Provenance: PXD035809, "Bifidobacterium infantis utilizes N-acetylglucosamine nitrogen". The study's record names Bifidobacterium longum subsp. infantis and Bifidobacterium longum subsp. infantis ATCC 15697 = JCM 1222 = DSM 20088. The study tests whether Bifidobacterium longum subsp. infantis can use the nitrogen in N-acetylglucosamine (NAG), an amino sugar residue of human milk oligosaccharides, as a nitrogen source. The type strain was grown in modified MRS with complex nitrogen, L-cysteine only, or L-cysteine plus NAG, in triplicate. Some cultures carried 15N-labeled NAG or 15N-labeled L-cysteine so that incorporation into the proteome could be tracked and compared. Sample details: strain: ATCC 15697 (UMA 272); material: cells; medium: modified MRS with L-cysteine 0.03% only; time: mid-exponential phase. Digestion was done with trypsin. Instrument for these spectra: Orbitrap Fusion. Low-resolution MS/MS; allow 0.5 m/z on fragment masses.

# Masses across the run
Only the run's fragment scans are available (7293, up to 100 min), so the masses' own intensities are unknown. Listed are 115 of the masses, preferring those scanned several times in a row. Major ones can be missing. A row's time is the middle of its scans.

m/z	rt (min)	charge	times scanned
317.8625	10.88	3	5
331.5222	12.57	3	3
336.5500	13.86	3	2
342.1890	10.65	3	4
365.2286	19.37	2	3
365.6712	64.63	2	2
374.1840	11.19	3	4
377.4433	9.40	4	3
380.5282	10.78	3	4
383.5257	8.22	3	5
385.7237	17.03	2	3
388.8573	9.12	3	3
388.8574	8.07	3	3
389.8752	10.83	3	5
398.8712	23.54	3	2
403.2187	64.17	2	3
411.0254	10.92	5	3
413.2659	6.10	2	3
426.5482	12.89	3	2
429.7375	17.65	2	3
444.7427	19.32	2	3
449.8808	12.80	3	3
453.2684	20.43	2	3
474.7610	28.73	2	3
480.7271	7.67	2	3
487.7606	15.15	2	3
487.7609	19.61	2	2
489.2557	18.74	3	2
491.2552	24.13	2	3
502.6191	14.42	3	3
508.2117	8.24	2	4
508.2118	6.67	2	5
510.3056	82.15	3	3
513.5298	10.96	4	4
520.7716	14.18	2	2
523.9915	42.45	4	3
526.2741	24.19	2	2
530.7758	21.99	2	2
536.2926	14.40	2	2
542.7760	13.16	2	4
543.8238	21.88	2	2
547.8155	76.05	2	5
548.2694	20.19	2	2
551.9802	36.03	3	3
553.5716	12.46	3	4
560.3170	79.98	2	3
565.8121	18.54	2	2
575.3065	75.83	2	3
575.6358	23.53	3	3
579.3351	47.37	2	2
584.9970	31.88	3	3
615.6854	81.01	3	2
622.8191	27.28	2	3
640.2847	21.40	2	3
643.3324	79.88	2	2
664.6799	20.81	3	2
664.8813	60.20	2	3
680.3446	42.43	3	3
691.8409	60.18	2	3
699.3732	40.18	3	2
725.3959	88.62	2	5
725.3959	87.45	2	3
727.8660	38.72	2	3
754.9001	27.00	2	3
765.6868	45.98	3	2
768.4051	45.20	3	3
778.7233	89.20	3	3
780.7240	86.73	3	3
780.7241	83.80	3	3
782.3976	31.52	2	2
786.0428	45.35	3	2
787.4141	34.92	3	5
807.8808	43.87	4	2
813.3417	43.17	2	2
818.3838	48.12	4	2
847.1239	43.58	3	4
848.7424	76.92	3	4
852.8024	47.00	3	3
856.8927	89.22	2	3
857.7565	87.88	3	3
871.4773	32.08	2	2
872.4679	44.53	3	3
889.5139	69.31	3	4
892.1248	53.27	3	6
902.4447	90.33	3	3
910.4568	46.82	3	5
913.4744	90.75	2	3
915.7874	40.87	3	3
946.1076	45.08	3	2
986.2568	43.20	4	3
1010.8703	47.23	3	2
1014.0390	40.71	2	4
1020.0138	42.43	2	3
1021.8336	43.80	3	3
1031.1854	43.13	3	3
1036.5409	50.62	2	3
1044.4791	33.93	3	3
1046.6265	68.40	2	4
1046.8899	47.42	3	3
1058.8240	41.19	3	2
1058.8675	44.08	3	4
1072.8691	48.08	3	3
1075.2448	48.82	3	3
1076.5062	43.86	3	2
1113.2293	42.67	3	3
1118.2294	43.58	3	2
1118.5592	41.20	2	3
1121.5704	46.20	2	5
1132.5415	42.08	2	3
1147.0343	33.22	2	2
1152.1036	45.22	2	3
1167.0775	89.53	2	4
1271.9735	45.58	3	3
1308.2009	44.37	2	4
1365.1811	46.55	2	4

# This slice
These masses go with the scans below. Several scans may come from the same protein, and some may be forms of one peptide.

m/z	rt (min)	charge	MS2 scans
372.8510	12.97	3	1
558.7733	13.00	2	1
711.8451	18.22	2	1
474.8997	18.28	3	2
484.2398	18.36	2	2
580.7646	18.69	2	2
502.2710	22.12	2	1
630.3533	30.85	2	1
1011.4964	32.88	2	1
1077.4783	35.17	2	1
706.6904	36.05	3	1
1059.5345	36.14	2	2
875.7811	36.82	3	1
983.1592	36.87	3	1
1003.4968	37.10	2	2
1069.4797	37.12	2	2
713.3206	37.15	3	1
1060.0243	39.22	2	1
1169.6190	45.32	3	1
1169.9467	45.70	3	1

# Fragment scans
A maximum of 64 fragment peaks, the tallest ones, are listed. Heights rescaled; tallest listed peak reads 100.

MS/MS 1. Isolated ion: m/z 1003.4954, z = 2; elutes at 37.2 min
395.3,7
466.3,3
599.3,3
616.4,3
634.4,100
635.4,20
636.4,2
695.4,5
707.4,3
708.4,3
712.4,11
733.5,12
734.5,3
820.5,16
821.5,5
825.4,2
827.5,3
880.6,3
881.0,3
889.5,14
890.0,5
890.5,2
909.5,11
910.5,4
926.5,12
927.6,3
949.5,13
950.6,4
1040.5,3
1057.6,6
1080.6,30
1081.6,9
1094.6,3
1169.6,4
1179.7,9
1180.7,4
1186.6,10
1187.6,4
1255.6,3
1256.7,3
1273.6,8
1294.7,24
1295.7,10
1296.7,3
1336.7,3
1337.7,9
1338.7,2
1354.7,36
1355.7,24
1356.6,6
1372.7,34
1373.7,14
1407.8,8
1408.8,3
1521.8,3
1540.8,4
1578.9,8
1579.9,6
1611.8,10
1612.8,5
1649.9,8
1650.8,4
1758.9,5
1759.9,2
Interpreted peaks: 395.3 -> y3; 466.3 -> y4; 634.4 -> y6; 733.5 -> y7; 820.5 -> y8; 949.5 -> y9; 1080.6 -> y10; 1179.7 -> y11; 1294.7 -> y12; 1407.8 -> y13; 1521.8 -> y14; 1578.9 -> y15; 1649.9 -> y16; 825.4 -> y16++; 889.5 -> y17++; 599.3 -> b6; 712.4 -> b7; 827.5 -> b8; 926.5 -> b9; 1057.6 -> b10; 1186.6 -> b11; 1273.6 -> b12; 1372.7 -> b13; 1540.8 -> b15; 1611.8 -> b16; 1758.9 -> b17; 616.4 -> y6-H2O; 695.4 -> b7-NH3; 909.5 -> b9-NH3; 1040.5 -> b10-NH3; 1169.6 -> b11-NH3; 1255.6 -> b12-H2O; 1354.7 -> b13-H2O; 635.4 -> y6 M+1; 734.5 -> y7 M+1; 821.5 -> y8 M+1; 910.5 -> b9-NH3 M+1; 927.6 -> b9 M+1; 950.6 -> y9 M+1; 1081.6 -> y10 M+1; 1180.7 -> y11 M+1; 1187.6 -> b11 M+1; 1295.7 -> y12 M+1; 1373.7 -> b13 M+1; 1408.8 -> y13 M+1; 1579.9 -> y15 M+1; 1612.8 -> b16 M+1; 1650.8 -> y16 M+1
Candidate sequences:
- DIQAGNLDVMESVPAAFTK, 99%
Source protein: Extracellular solute-binding protein, family 5 (Blon_0922, B7GQE2)

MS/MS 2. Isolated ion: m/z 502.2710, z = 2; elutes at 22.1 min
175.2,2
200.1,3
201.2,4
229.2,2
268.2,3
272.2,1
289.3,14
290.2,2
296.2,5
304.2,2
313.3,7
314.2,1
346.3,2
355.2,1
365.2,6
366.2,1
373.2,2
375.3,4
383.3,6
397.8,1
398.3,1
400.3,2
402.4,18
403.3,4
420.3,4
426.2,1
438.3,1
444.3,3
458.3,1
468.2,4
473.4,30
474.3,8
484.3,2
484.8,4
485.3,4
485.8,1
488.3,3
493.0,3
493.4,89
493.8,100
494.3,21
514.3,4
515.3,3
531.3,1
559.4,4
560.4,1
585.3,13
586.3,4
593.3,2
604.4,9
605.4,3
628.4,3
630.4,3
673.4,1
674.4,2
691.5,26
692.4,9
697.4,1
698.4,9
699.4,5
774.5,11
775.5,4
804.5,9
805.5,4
Interpreted peaks: 289.3 -> y2; 402.4 -> y3; 473.4 -> y4; 604.4 -> y5; 691.5 -> y6; 804.5 -> y7; 200.1 -> b2; 313.3 -> b3; 296.2 -> b3-NH3; 383.3 -> b4-NH3; 514.3 -> b5-NH3; 585.3 -> b6-NH3; 698.4 -> b7-NH3; 493.4 -> precursor-H2O++; 403.3 -> y3 M+1; 474.3 -> y4 M+1; 586.3 -> b6-NH3 M+1; 605.4 -> y5 M+1; 692.4 -> y6 M+1; 699.4 -> b7-NH3 M+1; 805.5 -> y7 M+1
Candidate sequences:
- QAISMAINR, 50%
- QAISMALNR, 50%
Mass alone cannot separate the I and L versions.
Source protein: Extracellular solute-binding protein, family 5 (Blon_0922, B7GQE2)

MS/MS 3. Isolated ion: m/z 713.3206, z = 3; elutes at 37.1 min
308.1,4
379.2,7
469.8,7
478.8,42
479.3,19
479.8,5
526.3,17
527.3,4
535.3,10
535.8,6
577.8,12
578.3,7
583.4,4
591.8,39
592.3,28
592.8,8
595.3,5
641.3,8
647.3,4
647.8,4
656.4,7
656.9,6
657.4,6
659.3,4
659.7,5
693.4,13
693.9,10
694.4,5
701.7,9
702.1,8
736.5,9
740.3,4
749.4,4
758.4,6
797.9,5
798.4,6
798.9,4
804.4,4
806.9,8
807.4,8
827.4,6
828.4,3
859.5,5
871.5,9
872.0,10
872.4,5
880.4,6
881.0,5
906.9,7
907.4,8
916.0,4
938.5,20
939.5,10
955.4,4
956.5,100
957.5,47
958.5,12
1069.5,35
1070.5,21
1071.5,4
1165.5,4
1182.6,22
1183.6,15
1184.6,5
Interpreted peaks: 595.3 -> y5; 758.4 -> y6; 859.5 -> y7; 956.5 -> y8; 478.8 -> y8++; 656.4 -> y11++; 749.4 -> y12++; 806.9 -> y13++; 880.4 -> y14++; 916.0 -> y15++; 308.1 -> b3; 379.2 -> b4; 526.3 -> b5; 641.3 -> b6; 827.4 -> b7; 955.4 -> b8; 1182.6 -> b10; 591.8 -> b10++; 578.3 -> y5-NH3; 871.5 -> y14-H2O++; 535.3 -> y9++ or b9++; 938.5 -> y8-H2O or b8-NH3; 1069.5 -> b9 or y9; 527.3 -> b5 M+1; 828.4 -> b7 M+1; 957.5 -> y8 M+1
Candidate sequences:
- SGYAFDWQNLPTYTEMSK, 99%
Source protein: Extracellular solute-binding protein, family 5 (Blon_0922, B7GQE2)

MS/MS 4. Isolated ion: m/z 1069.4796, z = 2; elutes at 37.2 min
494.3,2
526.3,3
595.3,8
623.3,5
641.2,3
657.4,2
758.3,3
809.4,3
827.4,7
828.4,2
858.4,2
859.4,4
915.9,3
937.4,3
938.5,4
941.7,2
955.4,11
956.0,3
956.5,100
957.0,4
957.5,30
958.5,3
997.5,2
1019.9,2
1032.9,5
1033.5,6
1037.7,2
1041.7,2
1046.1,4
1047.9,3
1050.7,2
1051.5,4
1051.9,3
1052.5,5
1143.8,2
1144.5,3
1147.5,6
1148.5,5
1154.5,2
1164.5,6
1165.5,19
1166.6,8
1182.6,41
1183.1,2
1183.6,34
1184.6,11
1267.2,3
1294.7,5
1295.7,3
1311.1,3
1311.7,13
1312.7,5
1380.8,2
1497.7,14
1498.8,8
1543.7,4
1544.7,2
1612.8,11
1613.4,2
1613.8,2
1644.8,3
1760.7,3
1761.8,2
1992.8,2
The same neutral mass as scan 3, at another charge and at about the same time. The peaks in common include scan 3's b7, b8, b10, y5, y6, y7, y8 and y15++.
Interpreted peaks: 494.3 -> y4; 595.3 -> y5; 758.3 -> y6; 859.4 -> y7; 956.5 -> y8; 1183.6 -> y10; 1311.7 -> y11; 1497.7 -> y12; 1612.8 -> y13; 915.9 -> y15++; 526.3 -> b5; 641.2 -> b6; 827.4 -> b7; 955.4 -> b8; 1182.6 -> b10; 1380.8 -> b12; 1543.7 -> b13; 1644.8 -> b14; 1294.7 -> y11-NH3; 623.3 -> b6-H2O; 809.4 -> b7-H2O; 937.4 -> b8-H2O; 1164.5 -> b10-H2O; 1165.5 -> b10-NH3; 1154.5 -> a10; 828.4 -> b7 M+1; 1184.6 -> y10 M+1; 1295.7 -> y11-NH3 M+1; 1312.7 -> y11 M+1; 1498.8 -> y12 M+1; 1544.7 -> b13 M+1
Candidate sequences:
- SGYAFDWQNLPTYTEMSK, 99%
Source protein: Extracellular solute-binding protein, family 5 (Blon_0922, B7GQE2)

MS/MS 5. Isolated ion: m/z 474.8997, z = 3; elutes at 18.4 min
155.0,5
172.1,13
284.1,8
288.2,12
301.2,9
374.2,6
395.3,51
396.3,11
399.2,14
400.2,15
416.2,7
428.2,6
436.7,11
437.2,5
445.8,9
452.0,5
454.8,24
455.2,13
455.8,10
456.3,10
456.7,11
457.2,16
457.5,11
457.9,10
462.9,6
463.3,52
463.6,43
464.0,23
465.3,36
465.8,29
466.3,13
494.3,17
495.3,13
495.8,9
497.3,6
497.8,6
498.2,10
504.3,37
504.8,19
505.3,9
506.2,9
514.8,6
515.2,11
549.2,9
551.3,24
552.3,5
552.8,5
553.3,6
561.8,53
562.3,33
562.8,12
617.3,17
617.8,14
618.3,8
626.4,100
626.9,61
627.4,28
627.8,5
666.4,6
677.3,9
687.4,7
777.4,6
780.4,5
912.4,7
Interpreted peaks: 395.3 -> y3; 494.3 -> y4; 551.3 -> y5; 666.4 -> y6; 780.4 -> y7; 454.8 -> y8++; 504.3 -> y9++; 561.8 -> y10++; 626.4 -> y11++; 172.1 -> b2; 301.2 -> b3; 416.2 -> b4; 515.2 -> b5; 436.7 -> b8++; 465.3 -> b9++; 514.8 -> b10++; 552.8 -> y10-H2O++; 155.0 -> b2-NH3; 284.1 -> b3-NH3; 399.2 -> b4-NH3; 497.3 -> b5-H2O; 498.2 -> b5-NH3; 912.4 -> b9-NH3; 396.3 -> y3 M+1; 552.3 -> y5 M+1
Candidate sequences:
- GNEDVKNDGVTFK, 99%
Source protein: Extracellular solute-binding protein, family 5 (Blon_0922, B7GQE2)

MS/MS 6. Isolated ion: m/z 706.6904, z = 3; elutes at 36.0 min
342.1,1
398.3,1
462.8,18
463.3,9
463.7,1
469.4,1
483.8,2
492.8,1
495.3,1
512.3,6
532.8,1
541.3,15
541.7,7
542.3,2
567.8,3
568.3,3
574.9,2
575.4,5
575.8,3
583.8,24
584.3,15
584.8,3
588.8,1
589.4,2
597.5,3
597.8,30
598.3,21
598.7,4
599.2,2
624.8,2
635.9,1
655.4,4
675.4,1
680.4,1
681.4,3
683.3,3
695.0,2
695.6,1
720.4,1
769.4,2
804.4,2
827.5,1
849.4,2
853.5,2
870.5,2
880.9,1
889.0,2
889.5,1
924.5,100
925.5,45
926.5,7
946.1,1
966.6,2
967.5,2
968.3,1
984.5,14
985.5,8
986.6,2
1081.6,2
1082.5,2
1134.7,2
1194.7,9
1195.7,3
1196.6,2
Interpreted peaks: 924.5 -> y7; 462.8 -> y7++; 1134.7 -> y9; 567.8 -> y9++; 512.3 -> b5; 769.4 -> b8; 870.5 -> b9; 984.5 -> b10; 541.3 -> b11++; 1194.7 -> b12; 597.8 -> b12++; 681.4 -> b7-NH3; 966.6 -> b10-H2O; 967.5 -> b10-NH3; 925.5 -> y7 M+1; 985.5 -> b10 M+1; 1195.7 -> b12 M+1
Candidate sequences:
- NNLGIDAATNPIPTFQEFR, 90%
Source protein: Extracellular solute-binding protein, family 5 (Blon_0922, B7GQE2)

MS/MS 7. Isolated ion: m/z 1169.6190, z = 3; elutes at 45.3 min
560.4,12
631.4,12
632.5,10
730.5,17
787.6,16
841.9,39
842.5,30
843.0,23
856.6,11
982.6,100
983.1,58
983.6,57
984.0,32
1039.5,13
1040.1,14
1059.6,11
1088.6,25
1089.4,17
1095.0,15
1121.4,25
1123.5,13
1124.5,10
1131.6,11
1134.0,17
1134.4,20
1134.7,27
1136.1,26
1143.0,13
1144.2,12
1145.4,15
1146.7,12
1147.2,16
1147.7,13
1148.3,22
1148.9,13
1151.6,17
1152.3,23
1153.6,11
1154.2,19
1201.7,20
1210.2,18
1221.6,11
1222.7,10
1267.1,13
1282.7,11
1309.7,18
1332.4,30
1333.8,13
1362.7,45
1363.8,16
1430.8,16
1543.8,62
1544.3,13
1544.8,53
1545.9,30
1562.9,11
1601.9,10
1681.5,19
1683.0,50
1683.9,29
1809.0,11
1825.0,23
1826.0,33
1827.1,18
Interpreted peaks: 560.4 -> y5; 631.4 -> y6; 730.5 -> y7; 787.6 -> y8; 1059.6 -> y11; 1146.7 -> y12; 1309.7 -> y13; 1683.0 -> y16; 841.9 -> y16++; 982.6 -> y19++; 1039.5 -> y20++; 1153.6 -> y22++; 1210.2 -> y23++; 1267.1 -> y24++; 1088.6 -> b9; 1201.7 -> b10; 1430.8 -> b12; 1543.8 -> b13; 1825.0 -> b16; 856.6 -> y9-H2O or b15++
Candidate sequences:
- LYQQAEEILLNDLPAIPLYYSNASGVASLNVK, 90%
Source protein: Extracellular solute-binding protein, family 5 (Blon_0922, B7GQE2)

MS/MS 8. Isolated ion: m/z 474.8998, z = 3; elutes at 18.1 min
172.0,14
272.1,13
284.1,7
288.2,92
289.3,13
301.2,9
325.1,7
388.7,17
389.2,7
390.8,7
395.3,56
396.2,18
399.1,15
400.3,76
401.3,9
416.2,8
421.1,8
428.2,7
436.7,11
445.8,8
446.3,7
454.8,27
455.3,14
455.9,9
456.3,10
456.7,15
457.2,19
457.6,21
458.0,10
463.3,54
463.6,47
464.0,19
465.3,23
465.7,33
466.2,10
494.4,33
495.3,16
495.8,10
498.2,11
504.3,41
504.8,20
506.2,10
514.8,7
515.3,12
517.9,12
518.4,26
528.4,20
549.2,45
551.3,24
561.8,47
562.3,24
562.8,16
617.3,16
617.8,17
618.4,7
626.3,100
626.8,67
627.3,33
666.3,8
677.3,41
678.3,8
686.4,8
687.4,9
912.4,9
The same precursor as scan 5 and at about the same time. Recurring here: scan 5's y3, y4, y5, y6, y8++, y9++, y10++ and y11++.
Interpreted peaks: 395.3 -> y3; 494.4 -> y4; 551.3 -> y5; 666.3 -> y6; 390.8 -> y7++; 454.8 -> y8++; 504.3 -> y9++; 561.8 -> y10++; 626.3 -> y11++; 172.0 -> b2; 301.2 -> b3; 416.2 -> b4; 515.3 -> b5; 436.7 -> b8++; 465.3 -> b9++; 514.8 -> b10++; 445.8 -> y8-H2O++; 284.1 -> b3-NH3; 399.1 -> b4-NH3; 498.2 -> b5-NH3; 396.2 -> y3 M+1
Candidate sequences:
- GNEDVKNDGVTFK, 99%
Source protein: Extracellular solute-binding protein, family 5 (Blon_0922, B7GQE2)

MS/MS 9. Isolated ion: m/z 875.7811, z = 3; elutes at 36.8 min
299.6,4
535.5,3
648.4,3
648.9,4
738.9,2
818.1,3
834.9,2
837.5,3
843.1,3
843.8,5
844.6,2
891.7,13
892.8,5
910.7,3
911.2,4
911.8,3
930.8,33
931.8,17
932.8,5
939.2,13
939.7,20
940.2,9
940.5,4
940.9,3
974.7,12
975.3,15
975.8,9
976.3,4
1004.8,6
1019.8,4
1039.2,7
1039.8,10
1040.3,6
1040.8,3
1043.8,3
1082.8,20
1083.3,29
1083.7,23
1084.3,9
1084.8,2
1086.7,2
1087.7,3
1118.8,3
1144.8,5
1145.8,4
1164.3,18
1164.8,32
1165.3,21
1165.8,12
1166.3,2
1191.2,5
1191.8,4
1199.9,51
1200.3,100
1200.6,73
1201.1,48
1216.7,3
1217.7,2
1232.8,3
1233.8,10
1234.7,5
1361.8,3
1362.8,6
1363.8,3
Interpreted peaks: 910.7 -> y16++; 939.2 -> y17++; 974.7 -> y18++; 1039.2 -> y19++; 1082.8 -> y20++; 1164.3 -> y21++; 1199.9 -> y22++; 1233.8 -> b12; 1234.7 -> b12 M+1
Candidate sequences:
- VQAYSEAGSVIQTFTIPSSLDHFK, 90%
- VKAYSEAGSVIQTFTIPSSLDHFK, 5%
The evidence is split between these peptides.
Source protein: Extracellular solute-binding protein, family 5 (Blon_0922, B7GQE2)

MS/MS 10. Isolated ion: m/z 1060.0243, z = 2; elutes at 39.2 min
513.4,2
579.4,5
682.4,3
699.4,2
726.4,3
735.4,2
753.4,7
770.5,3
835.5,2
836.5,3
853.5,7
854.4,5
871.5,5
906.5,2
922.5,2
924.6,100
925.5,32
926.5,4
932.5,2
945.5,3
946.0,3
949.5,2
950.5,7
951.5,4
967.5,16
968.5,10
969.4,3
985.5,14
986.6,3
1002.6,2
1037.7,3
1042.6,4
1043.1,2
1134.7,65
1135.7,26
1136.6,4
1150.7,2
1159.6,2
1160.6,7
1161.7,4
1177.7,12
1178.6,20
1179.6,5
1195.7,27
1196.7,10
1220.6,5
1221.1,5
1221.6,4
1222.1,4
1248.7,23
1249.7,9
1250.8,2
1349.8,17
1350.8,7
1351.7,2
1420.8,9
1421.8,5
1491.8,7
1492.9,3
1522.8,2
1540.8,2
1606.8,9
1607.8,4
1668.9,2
Interpreted peaks: 579.4 -> y4; 726.4 -> y5; 924.6 -> y7; 1037.7 -> y8; 1134.7 -> y9; 1248.7 -> y10; 1349.8 -> y11; 1420.8 -> y12; 1491.8 -> y13; 1606.8 -> y14; 945.5 -> y17++; 1002.6 -> y18++; 513.4 -> b5; 699.4 -> b7; 770.5 -> b8; 871.5 -> b9; 985.5 -> b10; 1195.7 -> b12; 1540.8 -> b15; 1668.9 -> b16; 906.5 -> y7-H2O; 682.4 -> b7-NH3; 753.4 -> b8-NH3; 853.5 -> b9-H2O; 967.5 -> b10-H2O; 1177.7 -> b12-H2O; 1178.6 -> b12-NH3; 1522.8 -> b15-H2O; 925.5 -> y7 M+1; 986.6 -> b10 M+1; 1135.7 -> y9 M+1; 1179.6 -> b12-NH3 M+1; 1196.7 -> b12 M+1; 1249.7 -> y10 M+1; 1350.8 -> y11 M+1; 1421.8 -> y12 M+1; 1492.9 -> y13 M+1; 1607.8 -> y14 M+1
Candidate sequences:
- N(+0.98)NLGIDAATNPIPTFQEFR, 65%
- NN(+0.98)LGIDAATNPIPTFQEFR, 30%
The site of the modification is ambiguous.
Source protein: Extracellular solute-binding protein, family 5 (Blon_0922, B7GQE2)

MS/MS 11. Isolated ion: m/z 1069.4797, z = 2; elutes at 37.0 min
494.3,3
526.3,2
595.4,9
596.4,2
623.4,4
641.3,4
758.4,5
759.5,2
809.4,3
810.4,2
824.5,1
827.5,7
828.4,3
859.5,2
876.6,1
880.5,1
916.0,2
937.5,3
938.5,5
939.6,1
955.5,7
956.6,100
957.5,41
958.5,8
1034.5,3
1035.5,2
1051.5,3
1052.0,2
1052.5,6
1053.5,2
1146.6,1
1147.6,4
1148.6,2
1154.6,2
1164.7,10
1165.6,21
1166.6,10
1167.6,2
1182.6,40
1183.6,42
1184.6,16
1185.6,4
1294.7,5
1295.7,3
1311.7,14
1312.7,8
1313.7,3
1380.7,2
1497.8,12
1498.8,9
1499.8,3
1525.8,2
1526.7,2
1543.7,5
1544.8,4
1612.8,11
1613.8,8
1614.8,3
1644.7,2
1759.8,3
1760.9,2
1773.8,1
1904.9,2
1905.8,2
Same precursor as scan 4 and at about the same time. Recurring here: scan 4's y5, y6, y7, y8, y10, y11, y12 and y13.
Interpreted peaks: 494.3 -> y4; 595.4 -> y5; 758.4 -> y6; 859.5 -> y7; 956.6 -> y8; 1183.6 -> y10; 1311.7 -> y11; 1497.8 -> y12; 1612.8 -> y13; 1759.8 -> y14; 526.3 -> b5; 641.3 -> b6; 827.5 -> b7; 955.5 -> b8; 1182.6 -> b10; 1380.7 -> b12; 1543.7 -> b13; 1644.7 -> b14; 1773.8 -> b15; 1904.9 -> b16; 1294.7 -> y11-NH3; 623.4 -> b6-H2O; 809.4 -> b7-H2O; 937.5 -> b8-H2O; 1164.7 -> b10-H2O; 1525.8 -> b13-H2O; 1526.7 -> b13-NH3; 1165.6 -> b10-NH3 or y10-H2O; 596.4 -> y5 M+1; 759.5 -> y6 M+1; 810.4 -> b7-H2O M+1; 828.4 -> b7 M+1; 957.5 -> y8 M+1; 1184.6 -> y10 M+1; 1295.7 -> y11-NH3 M+1; 1312.7 -> y11 M+1; 1498.8 -> y12 M+1; 1544.8 -> b13 M+1; 1613.8 -> y13 M+1; 1760.9 -> y14 M+1; 1905.8 -> b16 M+1
Candidate sequences:
- SGYAFDWQNLPTYTEMSK, 99%
Source protein: Extracellular solute-binding protein, family 5 (Blon_0922, B7GQE2)

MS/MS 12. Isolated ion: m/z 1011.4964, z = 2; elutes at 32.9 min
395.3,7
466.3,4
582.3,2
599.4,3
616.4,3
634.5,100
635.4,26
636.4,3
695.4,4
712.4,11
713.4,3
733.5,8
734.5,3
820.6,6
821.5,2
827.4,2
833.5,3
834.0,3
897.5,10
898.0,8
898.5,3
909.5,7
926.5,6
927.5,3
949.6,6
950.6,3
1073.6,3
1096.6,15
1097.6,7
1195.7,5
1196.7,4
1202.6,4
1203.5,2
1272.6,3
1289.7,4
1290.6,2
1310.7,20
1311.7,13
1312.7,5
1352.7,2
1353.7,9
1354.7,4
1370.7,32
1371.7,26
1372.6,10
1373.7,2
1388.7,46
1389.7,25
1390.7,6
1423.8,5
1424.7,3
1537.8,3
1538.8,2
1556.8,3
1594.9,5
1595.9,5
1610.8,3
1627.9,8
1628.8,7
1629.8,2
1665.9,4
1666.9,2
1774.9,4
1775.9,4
Compared with scan 1, the neutral mass is about 16.00 Da heavier. Shared peaks include scan 1's b8, b9, y3, y4, y6, y7, y8 and y9. Shifted by that mass: that scan's b10 to 1073.6, b11 to 1202.6, b12 to 1289.7, b13 to 1388.7, b15 to 1556.8.
Interpreted peaks: 395.3 -> y3; 466.3 -> y4; 634.5 -> y6; 733.5 -> y7; 820.6 -> y8; 949.6 -> y9; 1096.6 -> y10; 1195.7 -> y11; 1310.7 -> y12; 1423.8 -> y13; 1537.8 -> y14; 1594.9 -> y15; 1665.9 -> y16; 833.5 -> y16++; 897.5 -> y17++; 599.4 -> b6; 712.4 -> b7; 827.4 -> b8; 926.5 -> b9; 1073.6 -> b10; 1202.6 -> b11; 1289.7 -> b12; 1388.7 -> b13; 1556.8 -> b15; 1627.9 -> b16; 1774.9 -> b17; 616.4 -> y6-H2O; 582.3 -> b6-NH3; 695.4 -> b7-NH3; 909.5 -> b9-NH3; 1272.6 -> b12-NH3; 1370.7 -> b13-H2O; 1610.8 -> b16-NH3; 635.4 -> y6 M+1; 713.4 -> b7 M+1; 734.5 -> y7 M+1; 821.5 -> y8 M+1; 927.5 -> b9 M+1; 950.6 -> y9 M+1; 1097.6 -> y10 M+1; 1196.7 -> y11 M+1; 1203.5 -> b11 M+1; 1290.6 -> b12 M+1; 1311.7 -> y12 M+1; 1389.7 -> b13 M+1; 1424.7 -> y13 M+1; 1595.9 -> y15 M+1; 1628.8 -> b16 M+1; 1666.9 -> y16 M+1
Candidate sequences:
- DIQAGNLDVM(+15.99)ESVPAAFTK, 99%
Source protein: Extracellular solute-binding protein, family 5 (Blon_0922, B7GQE2)

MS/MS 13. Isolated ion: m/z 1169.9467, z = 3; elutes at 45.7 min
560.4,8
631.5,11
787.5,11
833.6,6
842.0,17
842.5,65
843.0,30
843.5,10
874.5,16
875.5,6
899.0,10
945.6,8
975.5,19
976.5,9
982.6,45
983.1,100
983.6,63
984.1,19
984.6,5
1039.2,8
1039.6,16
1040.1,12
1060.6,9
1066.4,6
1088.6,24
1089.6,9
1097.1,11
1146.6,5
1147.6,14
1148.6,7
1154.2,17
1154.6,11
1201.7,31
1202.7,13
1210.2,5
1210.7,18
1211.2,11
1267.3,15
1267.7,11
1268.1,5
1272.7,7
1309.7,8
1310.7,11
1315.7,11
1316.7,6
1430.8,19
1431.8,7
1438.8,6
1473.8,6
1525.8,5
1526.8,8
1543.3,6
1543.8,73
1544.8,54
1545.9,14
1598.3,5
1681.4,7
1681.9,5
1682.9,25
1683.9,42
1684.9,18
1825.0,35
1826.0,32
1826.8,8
Compared with scan 7, the neutral mass is about 0.98 Da heavier. The peaks in common include scan 7's b16, y5, y6, y8, y19++, y20++, y23++ and y24++.
Interpreted peaks: 560.4 -> y5; 631.5 -> y6; 787.5 -> y8; 874.5 -> y9; 945.6 -> y10; 1060.6 -> y11; 1147.6 -> y12; 1310.7 -> y13; 1473.8 -> y14; 1683.9 -> y16; 842.5 -> y16++; 899.0 -> y17++; 983.1 -> y19++; 1039.6 -> y20++; 1097.1 -> y21++; 1154.2 -> y22++; 1210.7 -> y23++; 1267.3 -> y24++; 975.5 -> b8; 1088.6 -> b9; 1201.7 -> b10; 1315.7 -> b11; 1430.8 -> b12; 1543.8 -> b13; 1825.0 -> b16; 1681.4 -> b31++; 833.6 -> y16-H2O++; 1543.3 -> y29-H2O++; 1525.8 -> b13-H2O; 1526.8 -> b13-NH3; 875.5 -> y9 M+1; 976.5 -> b8 M+1; 1089.6 -> b9 M+1; 1148.6 -> y12 M+1; 1202.7 -> b10 M+1; 1316.7 -> b11 M+1; 1431.8 -> b12 M+1; 1544.8 -> b13 M+1; 1684.9 -> y16 M+1; 1826.0 -> b16 M+1
Candidate sequences:
- LYQQAEEILLNDLPAIPLYYSN(+0.98)ASGVASLNVK, 98%
Source protein: Extracellular solute-binding protein, family 5 (Blon_0922, B7GQE2)

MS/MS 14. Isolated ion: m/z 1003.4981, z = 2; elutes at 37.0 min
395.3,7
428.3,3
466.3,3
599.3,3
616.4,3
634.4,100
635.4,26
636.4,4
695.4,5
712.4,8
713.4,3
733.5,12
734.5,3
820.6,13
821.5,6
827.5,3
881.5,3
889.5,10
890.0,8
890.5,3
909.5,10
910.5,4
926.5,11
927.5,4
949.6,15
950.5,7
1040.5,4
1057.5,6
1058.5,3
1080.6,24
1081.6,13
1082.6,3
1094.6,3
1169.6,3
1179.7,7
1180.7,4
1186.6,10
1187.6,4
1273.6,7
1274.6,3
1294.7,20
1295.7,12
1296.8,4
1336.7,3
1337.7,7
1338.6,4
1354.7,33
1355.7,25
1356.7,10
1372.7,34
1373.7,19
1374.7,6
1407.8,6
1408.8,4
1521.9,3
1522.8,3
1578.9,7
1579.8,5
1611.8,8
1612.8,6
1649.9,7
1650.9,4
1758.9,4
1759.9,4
The same precursor as scan 1 and at about the same time. Recurring here: that scan's y10, y11, y12, y13, y14, y15, y16 and y17++.
Interpreted peaks: 395.3 -> y3; 466.3 -> y4; 634.4 -> y6; 733.5 -> y7; 820.6 -> y8; 949.6 -> y9; 1080.6 -> y10; 1179.7 -> y11; 1294.7 -> y12; 1407.8 -> y13; 1521.9 -> y14; 1578.9 -> y15; 1649.9 -> y16; 889.5 -> y17++; 428.3 -> b4; 599.3 -> b6; 712.4 -> b7; 827.5 -> b8; 926.5 -> b9; 1057.5 -> b10; 1186.6 -> b11; 1273.6 -> b12; 1372.7 -> b13; 1611.8 -> b16; 1758.9 -> b17; 616.4 -> y6-H2O; 695.4 -> b7-NH3; 909.5 -> b9-NH3; 1040.5 -> b10-NH3; 1169.6 -> b11-NH3; 1354.7 -> b13-H2O; 1522.8 -> b15-H2O; 635.4 -> y6 M+1; 713.4 -> b7 M+1; 734.5 -> y7 M+1; 821.5 -> y8 M+1; 910.5 -> b9-NH3 M+1; 927.5 -> b9 M+1; 950.5 -> y9 M+1; 1058.5 -> b10 M+1; 1081.6 -> y10 M+1; 1180.7 -> y11 M+1; 1187.6 -> b11 M+1; 1274.6 -> b12 M+1; 1295.7 -> y12 M+1; 1373.7 -> b13 M+1; 1408.8 -> y13 M+1; 1579.8 -> y15 M+1; 1612.8 -> b16 M+1; 1650.9 -> y16 M+1
Candidate sequences:
- DIQAGNLDVMESVPAAFTK, 99%
Source protein: Extracellular solute-binding protein, family 5 (Blon_0922, B7GQE2)

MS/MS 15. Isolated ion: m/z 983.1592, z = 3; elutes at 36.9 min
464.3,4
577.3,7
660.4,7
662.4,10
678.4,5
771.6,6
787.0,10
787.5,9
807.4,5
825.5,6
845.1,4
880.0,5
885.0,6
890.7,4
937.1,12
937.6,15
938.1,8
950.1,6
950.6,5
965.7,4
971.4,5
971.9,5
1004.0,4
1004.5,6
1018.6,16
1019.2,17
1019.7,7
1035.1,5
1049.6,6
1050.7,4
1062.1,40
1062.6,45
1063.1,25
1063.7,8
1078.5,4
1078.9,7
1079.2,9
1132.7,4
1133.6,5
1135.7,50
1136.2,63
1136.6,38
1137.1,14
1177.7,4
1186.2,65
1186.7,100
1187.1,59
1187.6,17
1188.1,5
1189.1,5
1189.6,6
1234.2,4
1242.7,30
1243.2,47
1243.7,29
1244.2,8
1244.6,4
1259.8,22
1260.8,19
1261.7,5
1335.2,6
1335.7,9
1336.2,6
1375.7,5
Interpreted peaks: 771.6 -> y7; 1049.6 -> y9; 1259.8 -> y11; 787.0 -> y15++; 880.0 -> y17++; 937.1 -> y18++; 1018.6 -> y19++; 1062.1 -> y20++; 1135.7 -> y21++; 1186.2 -> y22++; 1242.7 -> y23++; 1335.2 -> y25++; 464.3 -> b4; 577.3 -> b5; 678.4 -> b6; 825.5 -> b7; 1189.6 -> b10; 1375.7 -> b12; 950.1 -> b18++; 660.4 -> b6-H2O; 807.4 -> b7-H2O; 1050.7 -> y9 M+1; 1260.8 -> y11 M+1
Candidate sequences:
- YDGQLTFSYNADGGAKPIYDAVVNQLK, 45%
- YDGQLTFSYNADGGAKPLYDAVVNQLK, 45%
Mass alone cannot separate the I and L versions.
Source protein: Extracellular solute-binding protein, family 5 (Blon_0922, B7GQE2)

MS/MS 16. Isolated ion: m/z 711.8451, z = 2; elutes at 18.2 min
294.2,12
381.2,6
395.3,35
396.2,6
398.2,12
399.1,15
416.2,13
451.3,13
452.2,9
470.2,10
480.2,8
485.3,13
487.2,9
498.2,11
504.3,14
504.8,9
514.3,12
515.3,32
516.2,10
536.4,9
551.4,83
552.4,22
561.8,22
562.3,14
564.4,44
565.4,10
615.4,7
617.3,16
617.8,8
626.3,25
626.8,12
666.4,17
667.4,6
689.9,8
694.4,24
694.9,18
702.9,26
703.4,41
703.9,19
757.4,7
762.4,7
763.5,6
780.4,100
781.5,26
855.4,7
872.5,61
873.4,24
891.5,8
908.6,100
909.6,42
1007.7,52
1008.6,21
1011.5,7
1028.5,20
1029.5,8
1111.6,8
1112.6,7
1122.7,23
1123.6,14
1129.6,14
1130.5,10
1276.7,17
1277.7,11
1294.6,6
The same neutral mass as scan 5, in a different charge state and at about the same time. The peaks in common include scan 5's b4, b5, y3, y5, y6, y7, y9++ and y10++.
Interpreted peaks: 294.2 -> y2; 395.3 -> y3; 551.4 -> y5; 666.4 -> y6; 780.4 -> y7; 908.6 -> y8; 1007.7 -> y9; 504.3 -> y9++; 1122.7 -> y10; 561.8 -> y10++; 416.2 -> b4; 515.3 -> b5; 757.4 -> b7; 872.5 -> b8; 1028.5 -> b10; 1129.6 -> b11; 1276.7 -> b12; 762.4 -> y7-H2O; 891.5 -> y8-NH3; 398.2 -> b4-H2O; 399.1 -> b4-NH3; 498.2 -> b5-NH3; 855.4 -> b8-NH3; 1011.5 -> b10-NH3; 1111.6 -> b11-H2O; 487.2 -> a5; 615.4 -> a6; 626.3 -> b6-NH3 or y11++; 702.9 -> precursor-H2O++; 396.2 -> y3 M+1; 516.2 -> b5 M+1; 552.4 -> y5 M+1; 667.4 -> y6 M+1; 781.5 -> y7 M+1; 873.4 -> b8 M+1; 909.6 -> y8 M+1; 1008.6 -> y9 M+1; 1029.5 -> b10 M+1; 1123.6 -> y10 M+1; 1130.5 -> b11 M+1; 1277.7 -> b12 M+1
Candidate sequences:
- GNEDVKNDGVTFK, 99%
Source protein: Extracellular solute-binding protein, family 5 (Blon_0922, B7GQE2)

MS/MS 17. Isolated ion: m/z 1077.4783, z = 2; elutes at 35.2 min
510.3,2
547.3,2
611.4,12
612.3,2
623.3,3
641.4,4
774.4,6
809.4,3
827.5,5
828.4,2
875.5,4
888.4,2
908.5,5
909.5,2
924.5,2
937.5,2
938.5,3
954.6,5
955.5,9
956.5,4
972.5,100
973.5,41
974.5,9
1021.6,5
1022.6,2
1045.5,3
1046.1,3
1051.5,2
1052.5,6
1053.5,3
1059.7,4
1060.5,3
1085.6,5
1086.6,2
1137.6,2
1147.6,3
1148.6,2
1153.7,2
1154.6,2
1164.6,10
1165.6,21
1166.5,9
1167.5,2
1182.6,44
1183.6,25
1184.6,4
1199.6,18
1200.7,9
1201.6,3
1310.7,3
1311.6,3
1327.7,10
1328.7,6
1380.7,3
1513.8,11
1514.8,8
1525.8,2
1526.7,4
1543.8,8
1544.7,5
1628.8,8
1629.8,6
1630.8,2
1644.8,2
Compared with scan 11, the neutral mass is about 16.00 Da heavier. Shared peaks include scan 11's b6, b7, b8, b10, b12, b13 and b14. Moved by the same mass: that scan's y4 to 510.3, y5 to 611.4, y6 to 774.4, y7 to 875.5, y8 to 972.5.
Interpreted peaks: 510.3 -> y4; 611.4 -> y5; 774.4 -> y6; 875.5 -> y7; 972.5 -> y8; 1085.6 -> y9; 1199.6 -> y10; 1327.7 -> y11; 1513.8 -> y12; 1628.8 -> y13; 888.4 -> y14++; 641.4 -> b6; 827.5 -> b7; 955.5 -> b8; 1182.6 -> b10; 1380.7 -> b12; 1543.8 -> b13; 1644.8 -> b14; 954.6 -> y8-H2O; 1310.7 -> y11-NH3; 623.3 -> b6-H2O; 809.4 -> b7-H2O; 937.5 -> b8-H2O; 938.5 -> b8-NH3; 1051.5 -> b9-H2O; 1052.5 -> b9-NH3; 1164.6 -> b10-H2O; 1165.6 -> b10-NH3; 1525.8 -> b13-H2O; 1526.7 -> b13-NH3; 612.3 -> y5 M+1; 828.4 -> b7 M+1; 956.5 -> b8 M+1; 973.5 -> y8 M+1; 1053.5 -> b9-NH3 M+1; 1086.6 -> y9 M+1; 1166.5 -> b10-NH3 M+1; 1183.6 -> b10 M+1; 1200.7 -> y10 M+1; 1311.6 -> y11-NH3 M+1; 1328.7 -> y11 M+1; 1514.8 -> y12 M+1; 1544.7 -> b13 M+1; 1629.8 -> y13 M+1
Candidate sequences:
- SGYAFDWQNLPTYTEM(+15.99)SK, 99%
Source protein: Extracellular solute-binding protein, family 5 (Blon_0922, B7GQE2)

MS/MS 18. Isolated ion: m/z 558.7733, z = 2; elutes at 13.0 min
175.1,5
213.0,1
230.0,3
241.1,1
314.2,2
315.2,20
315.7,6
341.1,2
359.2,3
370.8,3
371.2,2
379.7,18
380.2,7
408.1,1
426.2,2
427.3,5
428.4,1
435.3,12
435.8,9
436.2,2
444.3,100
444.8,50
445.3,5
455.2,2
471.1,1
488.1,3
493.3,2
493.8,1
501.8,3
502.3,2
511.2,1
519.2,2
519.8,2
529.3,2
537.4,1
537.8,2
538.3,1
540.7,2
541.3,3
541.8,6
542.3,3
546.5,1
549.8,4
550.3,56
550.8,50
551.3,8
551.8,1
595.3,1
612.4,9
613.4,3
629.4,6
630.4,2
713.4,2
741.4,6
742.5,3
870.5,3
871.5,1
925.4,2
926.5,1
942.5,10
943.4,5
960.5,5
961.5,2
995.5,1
Interpreted peaks: 175.1 -> y1; 444.3 -> y3; 629.4 -> y5; 315.2 -> y5++; 379.7 -> y6++; 501.8 -> y8++; 230.0 -> b2; 359.2 -> b3; 488.1 -> b4; 942.5 -> b8; 314.2 -> y2-NH3; 427.3 -> y3-NH3; 612.4 -> y5-NH3; 741.4 -> y6-NH3; 870.5 -> y7-NH3; 435.3 -> y7-H2O++; 925.4 -> b8-NH3; 549.8 -> precursor-H2O++; 428.4 -> y3-NH3 M+1; 613.4 -> y5-NH3 M+1; 630.4 -> y5 M+1; 742.5 -> y6-NH3 M+1; 871.5 -> y7-NH3 M+1; 926.5 -> b8-NH3 M+1; 943.4 -> b8 M+1
Candidate sequences:
- NDEEGQLRR, 99%
Source protein: Extracellular solute-binding protein, family 5 (Blon_0922, B7GQE2)

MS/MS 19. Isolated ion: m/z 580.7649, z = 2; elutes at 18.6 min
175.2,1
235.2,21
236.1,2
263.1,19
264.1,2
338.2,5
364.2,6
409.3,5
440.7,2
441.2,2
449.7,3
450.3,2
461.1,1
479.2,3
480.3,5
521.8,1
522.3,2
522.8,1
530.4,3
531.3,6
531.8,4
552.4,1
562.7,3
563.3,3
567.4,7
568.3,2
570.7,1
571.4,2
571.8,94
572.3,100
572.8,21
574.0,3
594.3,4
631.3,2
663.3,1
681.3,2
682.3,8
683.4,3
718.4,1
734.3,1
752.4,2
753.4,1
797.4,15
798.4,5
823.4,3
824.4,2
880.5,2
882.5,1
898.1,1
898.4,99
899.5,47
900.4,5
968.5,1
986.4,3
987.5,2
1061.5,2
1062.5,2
Interpreted peaks: 175.2 -> y1; 338.2 -> y2; 409.3 -> y3; 480.3 -> y4; 567.4 -> y5; 682.3 -> y6; 797.4 -> y7; 898.4 -> y8; 449.7 -> y8++; 1061.5 -> y9; 531.3 -> y9++; 263.1 -> b2; 364.2 -> b3; 479.2 -> b4; 594.3 -> b5; 681.3 -> b6; 752.4 -> b7; 823.4 -> b8; 986.4 -> b9; 440.7 -> y8-H2O++; 235.2 -> a2; 571.8 -> precursor-H2O++; 568.3 -> y5 M+1; 683.4 -> y6 M+1; 753.4 -> b7 M+1; 798.4 -> y7 M+1; 824.4 -> b8 M+1; 899.5 -> y8 M+1; 987.5 -> b9 M+1; 1062.5 -> y9 M+1
Candidate sequences:
- VYTDDSAAYR, 99%
Source protein: Extracellular solute-binding protein, family 5 (Blon_0922, B7GQE2)

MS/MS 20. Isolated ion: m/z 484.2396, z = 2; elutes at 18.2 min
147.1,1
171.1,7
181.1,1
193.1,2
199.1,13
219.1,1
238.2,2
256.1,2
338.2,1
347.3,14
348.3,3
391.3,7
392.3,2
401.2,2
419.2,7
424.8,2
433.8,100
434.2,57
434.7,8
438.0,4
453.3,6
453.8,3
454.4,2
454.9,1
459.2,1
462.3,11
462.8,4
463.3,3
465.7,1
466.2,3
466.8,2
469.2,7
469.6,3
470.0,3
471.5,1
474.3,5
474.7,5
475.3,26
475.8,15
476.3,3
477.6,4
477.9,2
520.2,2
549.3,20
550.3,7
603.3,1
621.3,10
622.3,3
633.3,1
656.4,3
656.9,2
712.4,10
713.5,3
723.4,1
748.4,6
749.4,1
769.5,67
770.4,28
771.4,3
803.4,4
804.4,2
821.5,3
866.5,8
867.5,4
Interpreted peaks: 147.1 -> y1; 347.3 -> y3; 462.3 -> y4; 549.3 -> y5; 712.4 -> y6; 769.5 -> y7; 866.5 -> y8; 433.8 -> y8++; 199.1 -> b2; 256.1 -> b3; 419.2 -> b4; 621.3 -> b6; 821.5 -> b8; 238.2 -> b3-H2O; 803.4 -> b8-H2O; 171.1 -> a2; 391.3 -> a4; 475.3 -> precursor-H2O++; 550.3 -> y5 M+1; 622.3 -> b6 M+1; 713.5 -> y6 M+1; 770.4 -> y7 M+1; 804.4 -> b8-H2O M+1; 867.5 -> y8 M+1
Candidate sequences:
- TPGYSDSLK, 99%
Source protein: Extracellular solute-binding protein, family 5 (Blon_0922, B7GQE2)

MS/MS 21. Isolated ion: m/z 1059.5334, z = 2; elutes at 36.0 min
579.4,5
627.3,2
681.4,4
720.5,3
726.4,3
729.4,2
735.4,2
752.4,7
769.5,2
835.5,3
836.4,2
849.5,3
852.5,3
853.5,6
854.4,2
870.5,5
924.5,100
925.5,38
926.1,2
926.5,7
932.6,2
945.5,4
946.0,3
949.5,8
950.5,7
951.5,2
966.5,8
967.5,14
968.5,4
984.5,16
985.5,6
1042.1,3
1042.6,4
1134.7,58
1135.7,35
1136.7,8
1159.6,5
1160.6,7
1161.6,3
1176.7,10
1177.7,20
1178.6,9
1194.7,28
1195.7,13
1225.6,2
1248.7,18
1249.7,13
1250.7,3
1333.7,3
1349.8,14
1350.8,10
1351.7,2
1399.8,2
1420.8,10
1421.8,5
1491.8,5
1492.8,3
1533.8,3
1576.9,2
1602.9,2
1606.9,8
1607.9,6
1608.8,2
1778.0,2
Same neutral mass as scan 6, at another charge and at about the same time. Shared peaks include that scan's b8, b9, b10, b12, y7 and y9.
Interpreted peaks: 579.4 -> y4; 726.4 -> y5; 924.5 -> y7; 1134.7 -> y9; 1248.7 -> y10; 1349.8 -> y11; 1420.8 -> y12; 1491.8 -> y13; 1606.9 -> y14; 945.5 -> y17++; 627.3 -> b6; 769.5 -> b8; 870.5 -> b9; 984.5 -> b10; 1194.7 -> b12; 681.4 -> b7-NH3; 752.4 -> b8-NH3; 852.5 -> b9-H2O; 853.5 -> b9-NH3; 966.5 -> b10-H2O; 967.5 -> b10-NH3; 1176.7 -> b12-H2O; 1177.7 -> b12-NH3; 854.4 -> b9-NH3 M+1; 925.5 -> y7 M+1; 968.5 -> b10-NH3 M+1; 985.5 -> b10 M+1; 1135.7 -> y9 M+1; 1178.6 -> b12-NH3 M+1; 1195.7 -> b12 M+1; 1249.7 -> y10 M+1; 1350.8 -> y11 M+1; 1421.8 -> y12 M+1; 1492.8 -> y13 M+1; 1607.9 -> y14 M+1
Candidate sequences:
- NNLGIDAATNPIPTFQEFR, 99%
Source protein: Extracellular solute-binding protein, family 5 (Blon_0922, B7GQE2)

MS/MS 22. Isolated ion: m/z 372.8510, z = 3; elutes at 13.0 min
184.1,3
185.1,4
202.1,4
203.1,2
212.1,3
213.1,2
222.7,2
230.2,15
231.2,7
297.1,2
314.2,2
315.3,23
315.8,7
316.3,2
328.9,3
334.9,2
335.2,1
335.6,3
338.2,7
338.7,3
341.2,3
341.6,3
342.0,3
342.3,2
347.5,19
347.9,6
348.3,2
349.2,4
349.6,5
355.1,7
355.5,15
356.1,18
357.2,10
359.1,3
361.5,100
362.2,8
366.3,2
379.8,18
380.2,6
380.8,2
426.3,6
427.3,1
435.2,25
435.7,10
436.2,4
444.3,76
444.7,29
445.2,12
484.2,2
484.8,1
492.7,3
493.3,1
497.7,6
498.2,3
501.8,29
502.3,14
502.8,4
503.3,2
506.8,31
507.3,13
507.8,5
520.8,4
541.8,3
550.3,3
Same neutral mass as scan 18, in a different charge state and at about the same time. The peaks in common include scan 18's b2, b3, y5++, y6++ and y8++.
Interpreted peaks: 315.3 -> y5++; 379.8 -> y6++; 501.8 -> y8++; 230.2 -> b2; 359.1 -> b3; 444.3 -> y3 or y7++
Candidate sequences:
- NDEEGQLRR, 95%
Source protein: Extracellular solute-binding protein, family 5 (Blon_0922, B7GQE2)

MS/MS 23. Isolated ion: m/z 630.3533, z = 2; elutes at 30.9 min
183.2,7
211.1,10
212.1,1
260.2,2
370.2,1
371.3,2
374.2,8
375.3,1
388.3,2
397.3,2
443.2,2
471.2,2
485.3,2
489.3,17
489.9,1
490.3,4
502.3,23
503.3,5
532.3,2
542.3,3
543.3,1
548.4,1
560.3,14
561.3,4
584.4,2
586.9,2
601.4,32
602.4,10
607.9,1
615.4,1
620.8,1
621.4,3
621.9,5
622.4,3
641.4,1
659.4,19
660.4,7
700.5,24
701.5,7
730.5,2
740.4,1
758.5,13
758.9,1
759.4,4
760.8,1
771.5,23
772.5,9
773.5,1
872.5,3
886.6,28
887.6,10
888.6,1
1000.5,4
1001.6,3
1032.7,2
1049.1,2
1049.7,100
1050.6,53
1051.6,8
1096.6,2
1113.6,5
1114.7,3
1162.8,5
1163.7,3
Interpreted peaks: 260.2 -> y2; 388.3 -> y3; 502.3 -> y4; 601.4 -> y5; 700.5 -> y6; 771.5 -> y7; 886.6 -> y8; 1049.7 -> y9; 1162.8 -> y10; 211.1 -> b2; 374.2 -> b3; 489.3 -> b4; 560.3 -> b5; 659.4 -> b6; 758.5 -> b7; 872.5 -> b8; 1000.5 -> b9; 1113.6 -> b10; 471.2 -> b4-H2O; 542.3 -> b5-H2O; 183.2 -> a2; 532.3 -> a5; 621.4 -> precursor-H2O++; 375.3 -> b3 M+1; 503.3 -> y4 M+1; 543.3 -> b5-H2O M+1; 561.3 -> b5 M+1; 602.4 -> y5 M+1; 660.4 -> b6 M+1; 701.5 -> y6 M+1; 772.5 -> y7 M+1; 887.6 -> y8 M+1; 1001.6 -> b9 M+1; 1050.6 -> y9 M+1; 1114.7 -> b10 M+1; 1163.7 -> y10 M+1
Candidate sequences:
- PIYDAVVNQLK, 50%
- PLYDAVVNQLK, 50%
Mass alone cannot separate the I and L versions.
Source protein: Extracellular solute-binding protein, family 5 (Blon_0922, B7GQE2)

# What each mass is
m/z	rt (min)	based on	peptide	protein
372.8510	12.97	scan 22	NDEEGQLRR	Extracellular solute-binding protein, family 5 (B7GQE2)
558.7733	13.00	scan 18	NDEEGQLRR	Extracellular solute-binding protein, family 5 (B7GQE2)
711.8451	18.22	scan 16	GNEDVKNDGVTFK	Extracellular solute-binding protein, family 5 (B7GQE2)
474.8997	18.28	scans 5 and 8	GNEDVKNDGVTFK	Extracellular solute-binding protein, family 5 (B7GQE2)
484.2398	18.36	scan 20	TPGYSDSLK	Extracellular solute-binding protein, family 5 (B7GQE2)
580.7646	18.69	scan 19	VYTDDSAAYR	Extracellular solute-binding protein, family 5 (B7GQE2)
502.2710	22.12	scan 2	QAISMAINR (I or L uncertain)	Extracellular solute-binding protein, family 5 (B7GQE2)
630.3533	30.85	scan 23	PIYDAVVNQLK (I or L uncertain)	Extracellular solute-binding protein, family 5 (B7GQE2)
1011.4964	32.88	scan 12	DIQAGNLDVM(+15.99)ESVPAAFTK	Extracellular solute-binding protein, family 5 (B7GQE2)
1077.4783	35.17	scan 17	SGYAFDWQNLPTYTEM(+15.99)SK	Extracellular solute-binding protein, family 5 (B7GQE2)
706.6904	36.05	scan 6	NNLGIDAATNPIPTFQEFR	Extracellular solute-binding protein, family 5 (B7GQE2)
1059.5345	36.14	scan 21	NNLGIDAATNPIPTFQEFR	Extracellular solute-binding protein, family 5 (B7GQE2)
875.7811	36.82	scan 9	VQAYSEAGSVIQTFTIPSSLDHFK	Extracellular solute-binding protein, family 5 (B7GQE2)
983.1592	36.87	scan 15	YDGQLTFSYNADGGAKPIYDAVVNQLK (I or L uncertain)	Extracellular solute-binding protein, family 5 (B7GQE2)
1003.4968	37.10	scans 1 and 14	DIQAGNLDVMESVPAAFTK	Extracellular solute-binding protein, family 5 (B7GQE2)
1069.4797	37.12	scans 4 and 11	SGYAFDWQNLPTYTEMSK	Extracellular solute-binding protein, family 5 (B7GQE2)
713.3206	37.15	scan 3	SGYAFDWQNLPTYTEMSK	Extracellular solute-binding protein, family 5 (B7GQE2)
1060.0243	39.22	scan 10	N(+0.98)NLGIDAATNPIPTFQEFR (site uncertain)	Extracellular solute-binding protein, family 5 (B7GQE2)
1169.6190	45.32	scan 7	LYQQAEEILLNDLPAIPLYYSNASGVASLNVK	Extracellular solute-binding protein, family 5 (B7GQE2)
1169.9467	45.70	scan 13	LYQQAEEILLNDLPAIPLYYSN(+0.98)ASGVASLNVK	Extracellular solute-binding protein, family 5 (B7GQE2)

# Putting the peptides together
- Scans 1, 2, 3, 4, 5, 6, 7, 8, 9, 10, 11, 12, 13, 14, 15, 16, 17, 18, 19, 20, 21, 22 and 23: 12 peptides of Extracellular solute-binding protein, family 5 (Blon_0922, B7GQE2). These scans cover residues 235-276, 284-325, 348-356, 381-426 and 496-545 of its 546 residues.